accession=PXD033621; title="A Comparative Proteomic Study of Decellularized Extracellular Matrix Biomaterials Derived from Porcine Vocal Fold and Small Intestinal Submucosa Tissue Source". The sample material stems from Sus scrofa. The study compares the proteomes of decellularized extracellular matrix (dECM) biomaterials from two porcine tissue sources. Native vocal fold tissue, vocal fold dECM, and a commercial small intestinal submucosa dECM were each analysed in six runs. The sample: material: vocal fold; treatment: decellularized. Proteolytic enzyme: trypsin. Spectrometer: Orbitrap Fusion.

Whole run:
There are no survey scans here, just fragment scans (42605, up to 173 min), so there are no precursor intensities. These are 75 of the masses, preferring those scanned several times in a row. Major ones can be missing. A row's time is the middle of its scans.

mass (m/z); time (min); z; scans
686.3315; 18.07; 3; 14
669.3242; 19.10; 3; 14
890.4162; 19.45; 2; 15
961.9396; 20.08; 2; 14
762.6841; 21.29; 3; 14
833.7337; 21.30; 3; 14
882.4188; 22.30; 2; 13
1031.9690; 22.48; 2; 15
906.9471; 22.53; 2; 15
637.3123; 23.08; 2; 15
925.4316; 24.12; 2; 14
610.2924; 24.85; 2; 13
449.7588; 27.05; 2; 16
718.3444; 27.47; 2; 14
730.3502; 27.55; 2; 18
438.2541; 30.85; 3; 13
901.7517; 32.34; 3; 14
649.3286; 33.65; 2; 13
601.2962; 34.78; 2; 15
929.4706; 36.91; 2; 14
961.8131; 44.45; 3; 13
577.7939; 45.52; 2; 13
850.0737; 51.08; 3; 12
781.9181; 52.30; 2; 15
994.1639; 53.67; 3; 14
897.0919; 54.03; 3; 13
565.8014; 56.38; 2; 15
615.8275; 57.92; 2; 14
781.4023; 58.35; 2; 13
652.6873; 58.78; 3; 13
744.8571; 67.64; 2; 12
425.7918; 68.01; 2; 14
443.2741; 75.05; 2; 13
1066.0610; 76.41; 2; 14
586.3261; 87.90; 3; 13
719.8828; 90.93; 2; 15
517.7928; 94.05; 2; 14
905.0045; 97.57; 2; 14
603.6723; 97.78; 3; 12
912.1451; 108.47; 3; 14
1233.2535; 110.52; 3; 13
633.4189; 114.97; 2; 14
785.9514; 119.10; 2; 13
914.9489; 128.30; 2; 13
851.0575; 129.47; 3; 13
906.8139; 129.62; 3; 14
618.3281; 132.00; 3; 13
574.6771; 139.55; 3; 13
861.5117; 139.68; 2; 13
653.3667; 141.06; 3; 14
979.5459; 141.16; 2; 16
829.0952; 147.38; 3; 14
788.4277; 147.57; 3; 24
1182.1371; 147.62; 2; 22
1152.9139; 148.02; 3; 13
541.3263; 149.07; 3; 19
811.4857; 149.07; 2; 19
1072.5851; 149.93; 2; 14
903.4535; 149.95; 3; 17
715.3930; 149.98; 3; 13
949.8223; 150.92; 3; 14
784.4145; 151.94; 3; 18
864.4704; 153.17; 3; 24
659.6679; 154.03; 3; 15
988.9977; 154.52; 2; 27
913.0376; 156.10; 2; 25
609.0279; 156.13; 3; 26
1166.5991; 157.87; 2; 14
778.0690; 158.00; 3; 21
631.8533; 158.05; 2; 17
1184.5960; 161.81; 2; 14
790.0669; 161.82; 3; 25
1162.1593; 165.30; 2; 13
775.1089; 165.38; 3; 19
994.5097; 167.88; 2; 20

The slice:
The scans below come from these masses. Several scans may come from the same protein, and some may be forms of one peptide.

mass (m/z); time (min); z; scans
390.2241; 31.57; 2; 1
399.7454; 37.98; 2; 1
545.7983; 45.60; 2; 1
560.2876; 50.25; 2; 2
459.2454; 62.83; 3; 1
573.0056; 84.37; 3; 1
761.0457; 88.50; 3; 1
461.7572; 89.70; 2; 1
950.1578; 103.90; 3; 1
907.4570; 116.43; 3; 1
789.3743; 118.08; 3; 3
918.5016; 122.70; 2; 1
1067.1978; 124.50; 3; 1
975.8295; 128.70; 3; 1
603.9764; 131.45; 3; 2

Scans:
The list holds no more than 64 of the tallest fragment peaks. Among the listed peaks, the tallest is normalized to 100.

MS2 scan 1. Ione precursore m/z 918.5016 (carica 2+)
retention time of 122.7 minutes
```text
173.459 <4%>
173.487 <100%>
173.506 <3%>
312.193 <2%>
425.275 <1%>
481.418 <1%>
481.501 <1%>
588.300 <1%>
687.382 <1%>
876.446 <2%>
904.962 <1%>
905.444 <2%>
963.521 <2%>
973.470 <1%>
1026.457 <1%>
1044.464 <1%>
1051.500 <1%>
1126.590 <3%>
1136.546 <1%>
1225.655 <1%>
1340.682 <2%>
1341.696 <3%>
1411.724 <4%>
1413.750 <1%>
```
Marked peaks: 1411.724 -> y_13, 1126.590 -> y_10, 1341.696 -> y_12 13C, 1340.682 -> y_12, 963.521 -> y_9, 312.193 -> b_3, 1225.655 -> y_11, 425.275 -> b_4, 588.300 -> y_6, 687.382 -> y_7
Shortlist:
1) TPLIADVYYIVGGTTPR (probable, 90%)

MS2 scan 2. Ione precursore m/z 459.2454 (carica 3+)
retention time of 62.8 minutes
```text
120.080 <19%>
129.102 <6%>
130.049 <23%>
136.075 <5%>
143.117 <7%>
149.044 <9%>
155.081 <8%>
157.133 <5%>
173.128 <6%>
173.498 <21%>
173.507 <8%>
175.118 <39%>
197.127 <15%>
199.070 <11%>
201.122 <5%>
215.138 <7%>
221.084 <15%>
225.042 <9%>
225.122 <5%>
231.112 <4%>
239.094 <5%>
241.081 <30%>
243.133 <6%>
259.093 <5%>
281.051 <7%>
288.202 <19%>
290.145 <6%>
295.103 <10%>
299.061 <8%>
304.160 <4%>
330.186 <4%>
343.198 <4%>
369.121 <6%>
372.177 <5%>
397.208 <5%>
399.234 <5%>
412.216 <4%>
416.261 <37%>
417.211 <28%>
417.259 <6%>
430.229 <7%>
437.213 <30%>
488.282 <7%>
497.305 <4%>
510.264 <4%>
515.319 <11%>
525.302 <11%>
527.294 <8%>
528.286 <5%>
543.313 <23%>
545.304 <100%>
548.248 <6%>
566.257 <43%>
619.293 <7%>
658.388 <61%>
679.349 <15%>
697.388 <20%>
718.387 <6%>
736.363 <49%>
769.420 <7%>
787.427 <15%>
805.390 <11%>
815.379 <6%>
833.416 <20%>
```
Marked peaks: 736.363 -> y_6, 566.257 -> y_4, 175.118 -> y_1, 437.213 -> y_3, 417.211 -> y_7^2, 543.313 -> b_5, 697.388 -> b_7, 833.416 -> y_7, 120.080 -> F immonium, 515.319 -> a_5, 525.302 -> b_5-18, 430.229 -> b_4, 548.248 -> y_4-18, 290.145 -> y_2, 397.208 -> int PGLE, 412.216 -> b_4-18, 343.198 -> b_3
Shortlist:
1) KVDSIPGLEFDR (secure, 99%)

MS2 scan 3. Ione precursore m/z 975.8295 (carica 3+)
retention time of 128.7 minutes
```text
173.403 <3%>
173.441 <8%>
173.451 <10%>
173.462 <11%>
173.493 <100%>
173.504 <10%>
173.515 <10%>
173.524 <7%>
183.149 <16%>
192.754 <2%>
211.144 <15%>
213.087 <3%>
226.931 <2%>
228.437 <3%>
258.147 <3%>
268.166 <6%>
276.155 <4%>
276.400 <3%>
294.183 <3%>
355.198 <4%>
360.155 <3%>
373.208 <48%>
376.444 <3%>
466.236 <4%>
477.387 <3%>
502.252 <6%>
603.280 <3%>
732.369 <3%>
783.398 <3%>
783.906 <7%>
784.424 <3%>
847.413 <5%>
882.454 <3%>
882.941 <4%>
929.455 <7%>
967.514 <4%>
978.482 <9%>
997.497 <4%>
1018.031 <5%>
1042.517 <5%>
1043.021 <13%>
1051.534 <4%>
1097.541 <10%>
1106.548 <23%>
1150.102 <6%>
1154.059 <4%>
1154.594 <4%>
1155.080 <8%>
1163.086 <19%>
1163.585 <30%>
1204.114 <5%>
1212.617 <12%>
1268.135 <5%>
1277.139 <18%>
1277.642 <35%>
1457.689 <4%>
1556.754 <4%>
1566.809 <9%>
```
Marked peaks: 373.208 -> y_4, 1277.642 -> b_23^2 13C, 1163.585 -> b_21^2 13C, 1106.548 -> b_20^2, 1163.086 -> b_21^2, 1277.139 -> b_23^2, 1212.617 -> b_22^2, 1097.541 -> b_20-18^2, 978.482 -> b_18^2, 502.252 -> y_5, 268.166 -> int PLG, 1204.114 -> b_22-17^2, 1042.517 -> b_19^2, 1268.135 -> b_23-18^2, 847.413 -> b_16^2, 1457.689 -> b_14, 1154.059 -> b_21-18^2, 1154.594 -> b_21-17^2, 1556.754 -> b_15, 276.155 -> y_3, 355.198 -> y_4-18, 784.424 -> y_14^2, 360.155 -> b_3-18, 213.087 -> b_2-18, 258.147 -> y_3-18, 603.280 -> b_6-18
Shortlist:
1) ETFAATASQLHSNVVHYVQQIVEPLGS (probable, 90%)

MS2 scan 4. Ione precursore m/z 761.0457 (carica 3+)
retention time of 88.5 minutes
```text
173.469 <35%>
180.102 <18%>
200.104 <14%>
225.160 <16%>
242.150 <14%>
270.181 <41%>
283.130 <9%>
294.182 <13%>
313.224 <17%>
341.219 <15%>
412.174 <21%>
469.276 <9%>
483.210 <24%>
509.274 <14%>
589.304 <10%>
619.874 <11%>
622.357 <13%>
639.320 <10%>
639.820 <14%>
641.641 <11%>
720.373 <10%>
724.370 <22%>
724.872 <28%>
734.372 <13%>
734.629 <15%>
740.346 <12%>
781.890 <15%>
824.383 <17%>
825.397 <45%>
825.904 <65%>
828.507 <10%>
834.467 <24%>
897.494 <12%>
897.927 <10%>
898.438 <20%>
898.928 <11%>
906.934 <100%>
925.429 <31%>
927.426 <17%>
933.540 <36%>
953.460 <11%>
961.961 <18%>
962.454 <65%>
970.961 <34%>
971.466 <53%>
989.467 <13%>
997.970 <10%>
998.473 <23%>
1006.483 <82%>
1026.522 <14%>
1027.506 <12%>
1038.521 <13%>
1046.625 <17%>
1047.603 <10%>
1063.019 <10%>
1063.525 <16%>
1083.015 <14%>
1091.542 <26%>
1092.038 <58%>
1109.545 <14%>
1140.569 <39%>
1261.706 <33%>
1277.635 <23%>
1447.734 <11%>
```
Marked peaks: 906.934 -> y_15^2, 1006.483 -> y_17^2, 962.454 -> y_16-17^2, 825.904 -> y_14^2 13C, 1092.038 -> y_19^2 13C, 971.466 -> y_16^2 13C, 825.397 -> y_14^2, 270.181 -> b_3, 1140.569 -> y_9, 970.961 -> y_16^2, 724.872 -> y_12^2 13C, 1091.542 -> y_19^2, 998.473 -> y_17-17^2 13C, 1277.635 -> y_10, 724.370 -> y_12^2, 961.961 -> y_16-18^2, 313.224 -> a_4, 1063.525 -> y_18^2 13C, 341.219 -> b_4, 781.890 -> y_13^2, 509.274 -> y_4, 1083.015 -> y_19-17^2, 200.104 -> int AQ, 639.820 -> y_10^2 13C, 242.150 -> int QL, 1026.522 -> y_8, 622.357 -> y_5, 294.182 -> y_2, 897.494 -> y_7, 1447.734 -> y_12, 639.320 -> y_10^2, 997.970 -> y_17-17^2, 897.927 -> y_15-18^2, 1063.019 -> y_18^2, 469.276 -> b_5
Shortlist:
1) VGLAQYSDGLHNEFQLNTFK (secure, 99%)

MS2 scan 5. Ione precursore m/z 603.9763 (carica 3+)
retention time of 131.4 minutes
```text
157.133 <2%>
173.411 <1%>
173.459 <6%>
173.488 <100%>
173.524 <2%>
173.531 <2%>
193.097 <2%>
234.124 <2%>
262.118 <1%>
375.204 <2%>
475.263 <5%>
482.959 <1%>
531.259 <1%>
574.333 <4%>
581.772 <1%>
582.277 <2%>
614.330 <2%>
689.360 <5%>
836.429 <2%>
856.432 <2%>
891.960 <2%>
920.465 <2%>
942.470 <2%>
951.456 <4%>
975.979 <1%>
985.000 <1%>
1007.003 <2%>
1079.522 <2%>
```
Marked peaks: 475.263 -> y_4, 689.360 -> y_6, 574.333 -> y_5, 951.456 -> y_8, 234.124 -> a_2, 836.429 -> y_7, 614.330 -> b_6-18, 1079.522 -> y_9, 375.204 -> b_3, 262.118 -> b_2, 531.259 -> y_9-18^2
Shortlist:
1) NFLASVVQDFDVSVNR (secure, 99%)

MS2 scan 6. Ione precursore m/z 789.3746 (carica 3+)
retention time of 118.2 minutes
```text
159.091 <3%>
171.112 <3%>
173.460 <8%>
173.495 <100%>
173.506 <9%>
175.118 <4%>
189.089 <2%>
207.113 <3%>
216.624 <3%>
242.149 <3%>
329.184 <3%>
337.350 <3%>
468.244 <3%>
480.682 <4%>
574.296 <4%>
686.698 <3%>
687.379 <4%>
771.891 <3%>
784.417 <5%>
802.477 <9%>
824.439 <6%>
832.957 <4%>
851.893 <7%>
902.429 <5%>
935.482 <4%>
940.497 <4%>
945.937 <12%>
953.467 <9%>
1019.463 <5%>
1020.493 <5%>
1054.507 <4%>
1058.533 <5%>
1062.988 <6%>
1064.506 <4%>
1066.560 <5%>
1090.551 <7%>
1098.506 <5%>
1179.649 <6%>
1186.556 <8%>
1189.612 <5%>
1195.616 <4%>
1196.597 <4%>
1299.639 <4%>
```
Marked peaks: 945.937 -> y_16^2, 1186.556 -> y_10, 851.893 -> y_14^2, 1062.988 -> y_18^2, 1019.463 -> b_18^2, 1098.506 -> y_19^2, 1299.639 -> y_11, 175.118 -> y_1, 171.112 -> b_2, 242.149 -> b_3, 329.184 -> b_4
Shortlist:
1) GLASFSTC(cm)ELIQYVQDHSPGR (secure, 99%)
Likely interfering peptide: KFDVNTSAVQVLIEHIGNLDR [z=3] - 574.296 -> y_5, 687.379 -> y_6, 824.439 -> y_7, 1066.560 -> y_9, 1090.551 -> b_10, 1179.649 -> y_10, 1189.612 -> b_11

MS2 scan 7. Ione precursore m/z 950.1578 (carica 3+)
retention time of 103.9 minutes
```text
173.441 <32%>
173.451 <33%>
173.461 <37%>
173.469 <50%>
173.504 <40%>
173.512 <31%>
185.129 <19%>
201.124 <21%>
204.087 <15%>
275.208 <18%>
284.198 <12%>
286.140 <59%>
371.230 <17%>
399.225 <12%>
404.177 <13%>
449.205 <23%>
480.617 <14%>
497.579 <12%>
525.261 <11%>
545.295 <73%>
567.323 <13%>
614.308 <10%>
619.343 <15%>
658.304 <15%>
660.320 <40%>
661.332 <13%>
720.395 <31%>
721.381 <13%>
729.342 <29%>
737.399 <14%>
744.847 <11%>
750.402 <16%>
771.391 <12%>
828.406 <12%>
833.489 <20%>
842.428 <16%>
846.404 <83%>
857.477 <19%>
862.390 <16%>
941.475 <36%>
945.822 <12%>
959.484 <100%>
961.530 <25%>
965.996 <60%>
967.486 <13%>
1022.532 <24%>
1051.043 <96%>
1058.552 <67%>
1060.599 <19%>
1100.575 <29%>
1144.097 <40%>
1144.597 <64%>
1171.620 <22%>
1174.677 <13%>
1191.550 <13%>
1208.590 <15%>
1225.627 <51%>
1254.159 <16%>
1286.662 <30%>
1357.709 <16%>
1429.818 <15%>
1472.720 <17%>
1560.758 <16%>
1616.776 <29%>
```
Marked peaks: 1051.043 -> y_20^2, 545.295 -> y_5-17, 1144.597 -> y_22^2 13C, 965.996 -> y_18^2, 286.140 -> b_3, 1225.627 -> y_23^2, 1144.097 -> y_22^2, 720.395 -> y_7, 1100.575 -> y_21^2, 961.530 -> y_9, 1022.532 -> y_19^2, 1171.620 -> b_12-18, 1060.599 -> y_10, 275.208 -> y_2, 371.230 -> a_4, 619.343 -> y_6, 1429.818 -> y_13, 399.225 -> b_4
Shortlist:
1) GIDIYSVGIGDVDDQQLVQITGTADKK (secure, 99%)

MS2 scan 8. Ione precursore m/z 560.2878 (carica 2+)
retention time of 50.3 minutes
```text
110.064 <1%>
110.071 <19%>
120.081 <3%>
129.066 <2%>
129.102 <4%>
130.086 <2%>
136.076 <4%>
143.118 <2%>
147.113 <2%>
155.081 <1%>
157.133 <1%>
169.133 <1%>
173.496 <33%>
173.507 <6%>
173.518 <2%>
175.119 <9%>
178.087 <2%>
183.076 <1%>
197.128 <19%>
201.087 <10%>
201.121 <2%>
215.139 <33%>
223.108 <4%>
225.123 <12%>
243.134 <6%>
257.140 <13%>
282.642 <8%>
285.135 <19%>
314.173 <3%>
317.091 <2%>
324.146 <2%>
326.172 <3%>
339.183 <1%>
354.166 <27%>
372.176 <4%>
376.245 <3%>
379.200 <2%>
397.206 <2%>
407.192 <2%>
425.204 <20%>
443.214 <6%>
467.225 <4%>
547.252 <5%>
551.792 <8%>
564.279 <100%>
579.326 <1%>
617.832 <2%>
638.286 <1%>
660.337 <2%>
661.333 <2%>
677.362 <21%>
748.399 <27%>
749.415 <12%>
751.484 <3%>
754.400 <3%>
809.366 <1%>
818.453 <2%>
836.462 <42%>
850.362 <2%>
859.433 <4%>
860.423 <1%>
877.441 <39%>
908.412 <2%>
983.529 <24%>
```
Marked peaks: 564.279 -> y_4, 877.441 -> y_7, 215.139 -> a_2, 748.399 -> y_6, 354.166 -> b_3-18, 677.362 -> y_5, 425.204 -> b_4-18, 225.123 -> b_2-18, 201.087 -> int EA, 175.119 -> y_1, 282.642 -> y_4^2, 243.134 -> b_2, 443.214 -> b_4, 547.252 -> y_4-17, 372.176 -> b_3, 136.076 -> Y immonium, 467.225 -> y_3, 859.433 -> y_7-18, 314.173 -> int IEA, 660.337 -> y_5-17, 339.183 -> y_5^2, 183.076 -> int EA-18
Shortlist:
1) EIEALPYER (secure, 99%)

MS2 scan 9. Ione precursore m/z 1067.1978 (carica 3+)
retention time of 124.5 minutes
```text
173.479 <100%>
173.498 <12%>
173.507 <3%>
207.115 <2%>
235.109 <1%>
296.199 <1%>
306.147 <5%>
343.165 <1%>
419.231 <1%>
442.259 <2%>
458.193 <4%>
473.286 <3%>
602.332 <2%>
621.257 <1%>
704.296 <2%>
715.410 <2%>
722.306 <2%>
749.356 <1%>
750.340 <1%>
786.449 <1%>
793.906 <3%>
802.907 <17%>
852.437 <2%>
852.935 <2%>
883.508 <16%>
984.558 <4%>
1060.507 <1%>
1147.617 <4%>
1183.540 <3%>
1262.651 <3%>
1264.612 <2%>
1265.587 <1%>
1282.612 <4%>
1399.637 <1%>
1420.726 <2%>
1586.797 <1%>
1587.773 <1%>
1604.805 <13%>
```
Marked peaks: 802.907 -> y_15^2, 883.508 -> y_8, 1604.805 -> y_15, 306.147 -> b_3, 984.558 -> y_9, 1147.617 -> y_10, 458.193 -> int PSGTD, 1282.612 -> b_12, 793.906 -> y_15-18^2, 473.286 -> y_4, 1262.651 -> y_11, 1183.540 -> b_11, 207.115 -> a_2, 1264.612 -> b_12-18, 852.935 -> y_16^2 13C, 715.410 -> y_6, 602.332 -> y_5, 1420.726 -> y_13, 852.437 -> y_16^2, 442.259 -> y_8^2, 1586.797 -> y_15-18, 235.109 -> b_2, 1587.773 -> y_15-17, 621.257 -> int PSGTDY, 1265.587 -> b_12-17, 419.231 -> b_4, 343.165 -> int PSGT, 750.340 -> b_7, 786.449 -> y_7
Shortlist:
1) SFAIDDTGTFQVITVPSGTDYTPALEGLQR (secure, 99%)

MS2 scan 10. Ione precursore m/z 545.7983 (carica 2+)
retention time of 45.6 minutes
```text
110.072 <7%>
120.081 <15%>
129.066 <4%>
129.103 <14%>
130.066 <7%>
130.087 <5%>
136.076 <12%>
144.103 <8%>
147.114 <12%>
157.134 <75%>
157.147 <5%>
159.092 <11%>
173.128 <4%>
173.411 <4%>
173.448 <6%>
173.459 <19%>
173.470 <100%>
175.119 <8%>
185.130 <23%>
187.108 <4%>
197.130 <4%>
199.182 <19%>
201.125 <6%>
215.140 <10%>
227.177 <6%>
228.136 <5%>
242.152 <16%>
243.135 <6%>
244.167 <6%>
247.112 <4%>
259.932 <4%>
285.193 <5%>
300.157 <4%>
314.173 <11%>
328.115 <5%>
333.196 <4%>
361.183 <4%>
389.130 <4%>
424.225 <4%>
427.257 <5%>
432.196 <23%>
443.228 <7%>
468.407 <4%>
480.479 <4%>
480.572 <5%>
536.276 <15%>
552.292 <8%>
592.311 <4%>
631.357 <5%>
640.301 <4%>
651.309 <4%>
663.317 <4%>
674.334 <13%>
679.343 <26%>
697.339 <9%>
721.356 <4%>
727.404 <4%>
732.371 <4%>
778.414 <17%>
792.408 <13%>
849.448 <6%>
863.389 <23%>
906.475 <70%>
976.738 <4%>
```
Marked peaks: 157.134 -> a_2, 906.475 -> y_9, 679.343 -> y_6, 185.130 -> b_2, 778.414 -> y_7, 242.152 -> b_3, 129.103 -> y_1-18, 147.114 -> y_1, 159.092 -> W immonium, 849.448 -> y_8, 130.087 -> y_1-17, 228.136 -> int GAV, 592.311 -> y_5, 333.196 -> y_2
Shortlist:
1) AIGAVSTSAWK (secure, 99%)

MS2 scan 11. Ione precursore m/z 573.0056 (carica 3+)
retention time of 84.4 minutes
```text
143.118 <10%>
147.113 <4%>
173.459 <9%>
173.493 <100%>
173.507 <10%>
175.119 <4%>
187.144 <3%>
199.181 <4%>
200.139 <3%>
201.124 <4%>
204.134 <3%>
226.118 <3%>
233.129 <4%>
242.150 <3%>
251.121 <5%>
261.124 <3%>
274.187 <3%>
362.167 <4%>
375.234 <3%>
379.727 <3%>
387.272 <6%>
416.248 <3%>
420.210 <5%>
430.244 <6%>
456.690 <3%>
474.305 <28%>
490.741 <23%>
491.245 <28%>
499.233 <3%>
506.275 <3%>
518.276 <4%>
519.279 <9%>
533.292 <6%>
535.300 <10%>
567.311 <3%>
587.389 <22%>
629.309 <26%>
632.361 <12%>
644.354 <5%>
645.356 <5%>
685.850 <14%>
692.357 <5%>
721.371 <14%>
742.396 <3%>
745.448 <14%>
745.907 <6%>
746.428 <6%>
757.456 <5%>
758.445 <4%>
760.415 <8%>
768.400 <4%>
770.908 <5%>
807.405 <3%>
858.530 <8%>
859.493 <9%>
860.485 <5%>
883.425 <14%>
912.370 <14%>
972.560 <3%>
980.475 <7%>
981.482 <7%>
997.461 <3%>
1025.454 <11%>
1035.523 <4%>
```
Marked peaks: 745.448 -> y_7, 632.361 -> b_6, 535.300 -> b_5, 859.493 -> b_8, 858.530 -> y_8, 760.415 -> b_7, 533.292 -> y_5, 430.244 -> b_8^2, 420.210 -> y_4, 147.113 -> y_1, 518.276 -> b_5-17, 742.396 -> b_7-18, 204.134 -> y_2, 972.560 -> b_9
Shortlist:
1) LHQGVPQVLIVITDGK (secure, 99%)

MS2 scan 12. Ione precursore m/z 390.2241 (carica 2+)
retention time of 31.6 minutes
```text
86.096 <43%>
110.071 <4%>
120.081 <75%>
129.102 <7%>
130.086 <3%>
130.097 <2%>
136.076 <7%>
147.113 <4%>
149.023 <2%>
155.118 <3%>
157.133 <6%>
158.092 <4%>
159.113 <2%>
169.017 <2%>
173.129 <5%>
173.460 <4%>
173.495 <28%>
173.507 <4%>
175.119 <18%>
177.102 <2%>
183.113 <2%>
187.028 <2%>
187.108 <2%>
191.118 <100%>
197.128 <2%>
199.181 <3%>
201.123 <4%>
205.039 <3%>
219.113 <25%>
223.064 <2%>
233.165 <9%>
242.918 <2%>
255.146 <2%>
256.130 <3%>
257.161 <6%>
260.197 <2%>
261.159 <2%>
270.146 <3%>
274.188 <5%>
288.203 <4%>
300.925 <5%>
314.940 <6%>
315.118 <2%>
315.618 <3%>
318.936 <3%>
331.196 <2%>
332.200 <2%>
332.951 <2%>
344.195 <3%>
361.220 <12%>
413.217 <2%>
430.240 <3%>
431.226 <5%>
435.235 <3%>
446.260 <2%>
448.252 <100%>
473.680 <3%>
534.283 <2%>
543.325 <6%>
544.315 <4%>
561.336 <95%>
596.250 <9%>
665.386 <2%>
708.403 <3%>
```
Marked peaks: 191.118 -> a_2, 448.252 -> y_4, 561.336 -> y_5, 120.081 -> F immonium, 86.096 -> L/I immonium, 219.113 -> b_2, 175.119 -> y_1, 361.220 -> y_3, 233.165 -> int FI-28, 543.325 -> y_5-18, 257.161 -> y_2-17, 173.129 -> int IS-28, 274.188 -> y_2, 431.226 -> y_4-17, 201.123 -> int IS, 544.315 -> y_5-17, 158.092 -> y_1-17, 344.195 -> y_3-17, 708.403 -> y_6, 430.240 -> y_4-18, 187.108 -> int SV, 332.200 -> b_3, 183.113 -> int IS-18, 261.159 -> int FI, 159.113 -> int SV-28
Shortlist:
1) AFISSVR (secure, 99%)

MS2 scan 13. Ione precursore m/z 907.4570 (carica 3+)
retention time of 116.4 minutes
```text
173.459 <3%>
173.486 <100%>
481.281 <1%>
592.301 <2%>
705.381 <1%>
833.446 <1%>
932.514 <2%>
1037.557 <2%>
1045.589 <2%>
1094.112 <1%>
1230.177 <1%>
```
Compared with scan 7, this peptide measures about 128.10 Da lighter. Moved by the same mass: scan 7's y_7 to 592.301 (y_6 here), y_9 to 833.446 (y_8 here), y_10 to 932.514 (y_9 here).
Marked peaks: 592.301 -> y_6, 1045.589 -> y_10, 932.514 -> y_9, 833.446 -> y_8, 705.381 -> y_7
Shortlist:
1) GIDIYSVGIGDVDDQQLVQITGTADK (uncertain, 60%)

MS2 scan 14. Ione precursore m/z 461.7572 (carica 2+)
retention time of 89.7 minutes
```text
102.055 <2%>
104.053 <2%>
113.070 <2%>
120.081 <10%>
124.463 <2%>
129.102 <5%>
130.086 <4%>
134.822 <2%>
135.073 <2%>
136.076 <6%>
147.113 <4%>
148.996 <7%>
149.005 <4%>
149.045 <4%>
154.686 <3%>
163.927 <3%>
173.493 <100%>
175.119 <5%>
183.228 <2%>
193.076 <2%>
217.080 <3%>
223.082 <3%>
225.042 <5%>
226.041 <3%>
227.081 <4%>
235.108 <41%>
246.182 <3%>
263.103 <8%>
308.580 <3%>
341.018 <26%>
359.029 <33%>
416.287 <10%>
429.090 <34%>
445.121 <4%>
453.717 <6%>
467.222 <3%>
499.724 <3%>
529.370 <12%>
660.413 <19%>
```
Marked peaks: 235.108 -> a_2, 660.413 -> y_6, 529.370 -> y_5, 416.287 -> y_4, 120.081 -> F immonium, 263.103 -> b_2, 129.102 -> y_1-18, 130.086 -> y_1-17, 147.113 -> y_1, 246.182 -> y_2, 104.053 -> M immonium
Shortlist:
1) DFMIGLVK (secure, 99%)

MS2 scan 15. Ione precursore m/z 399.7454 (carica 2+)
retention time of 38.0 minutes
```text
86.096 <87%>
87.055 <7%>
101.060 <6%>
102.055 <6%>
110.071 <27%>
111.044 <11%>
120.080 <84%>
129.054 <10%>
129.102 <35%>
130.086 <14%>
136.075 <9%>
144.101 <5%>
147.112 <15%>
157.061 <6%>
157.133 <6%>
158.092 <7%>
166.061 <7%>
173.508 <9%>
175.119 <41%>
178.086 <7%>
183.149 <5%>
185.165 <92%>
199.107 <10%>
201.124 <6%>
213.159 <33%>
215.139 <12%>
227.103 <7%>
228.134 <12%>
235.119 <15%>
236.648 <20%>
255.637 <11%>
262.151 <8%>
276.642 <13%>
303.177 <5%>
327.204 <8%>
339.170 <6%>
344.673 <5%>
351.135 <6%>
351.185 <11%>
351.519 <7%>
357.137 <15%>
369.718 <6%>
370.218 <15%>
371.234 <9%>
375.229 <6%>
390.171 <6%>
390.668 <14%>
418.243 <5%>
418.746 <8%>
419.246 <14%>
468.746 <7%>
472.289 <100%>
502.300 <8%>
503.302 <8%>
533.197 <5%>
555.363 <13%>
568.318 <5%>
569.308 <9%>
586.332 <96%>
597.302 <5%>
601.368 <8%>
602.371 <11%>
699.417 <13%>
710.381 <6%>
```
Marked peaks: 472.289 -> y_4, 586.332 -> y_5, 185.165 -> a_2, 86.096 -> L/I immonium, 175.119 -> y_1, 213.159 -> b_2, 236.648 -> y_4^2, 699.417 -> y_6, 228.134 -> y_4-17^2, 569.308 -> y_5-17, 327.204 -> b_3, 262.151 -> y_2, 158.092 -> y_1-17, 87.055 -> N immonium, 201.124 -> int LS, 568.318 -> y_5-18
Shortlist:
1) VLNPLSR (secure, 99%)

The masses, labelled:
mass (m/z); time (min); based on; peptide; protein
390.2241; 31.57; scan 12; AFISSVR; COL6A6
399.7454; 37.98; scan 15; VLNPLSR; COL6A6
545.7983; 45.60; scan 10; AIGAVSTSAWK; RNPEP
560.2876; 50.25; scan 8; EIEALPYER; COL6A6
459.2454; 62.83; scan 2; KVDSIPGLEFDR; RNPEP
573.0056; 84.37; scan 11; LHQGVPQVLIVITDGK; COL6A6
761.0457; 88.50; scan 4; VGLAQYSDGLHNEFQLNTFK; COL6A6
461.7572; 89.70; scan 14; DFMIGLVK; COL6A6
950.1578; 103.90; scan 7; GIDIYSVGIGDVDDQQLVQITGTADKK; COL6A6
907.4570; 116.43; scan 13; GIDIYSVGIGDVDDQQLVQITGTADK (uncertain); COL6A6, if the peptide is right
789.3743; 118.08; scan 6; GLASFSTC(cm)ELIQYVQDHSPGR; COL6A6
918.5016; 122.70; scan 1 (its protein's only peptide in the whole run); TPLIADVYYIVGGTTPR; NAAA (rests on one peptide)
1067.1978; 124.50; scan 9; SFAIDDTGTFQVITVPSGTDYTPALEGLQR; COL6A6
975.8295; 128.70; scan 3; ETFAATASQLHSNVVHYVQQIVEPLGS; RNPEP
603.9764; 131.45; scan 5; NFLASVVQDFDVSVNR; COL6A6

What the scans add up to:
- Scans 2, 3 and 10: 3 peptides of Aminopeptidase B (RNPEP, A0A4X1SEH6). These scans cover residues 468-479, 519-529 and 622-648 of its 648 residues.
- Scans 4, 5, 6, 7, 8, 9, 11, 12, 14 and 15: 10 peptides of Collagen type VI alpha 6 chain (COL6A6, A0A4X1UYQ5). These scans cover residues 67-86, 277-283, 828-835, 905-920, 1019-1034, 1127-1153, 1723-1743, 1825-1833, 1907-1936 and 2159-2165 of its 2268 residues. Scan 13 may belong here too.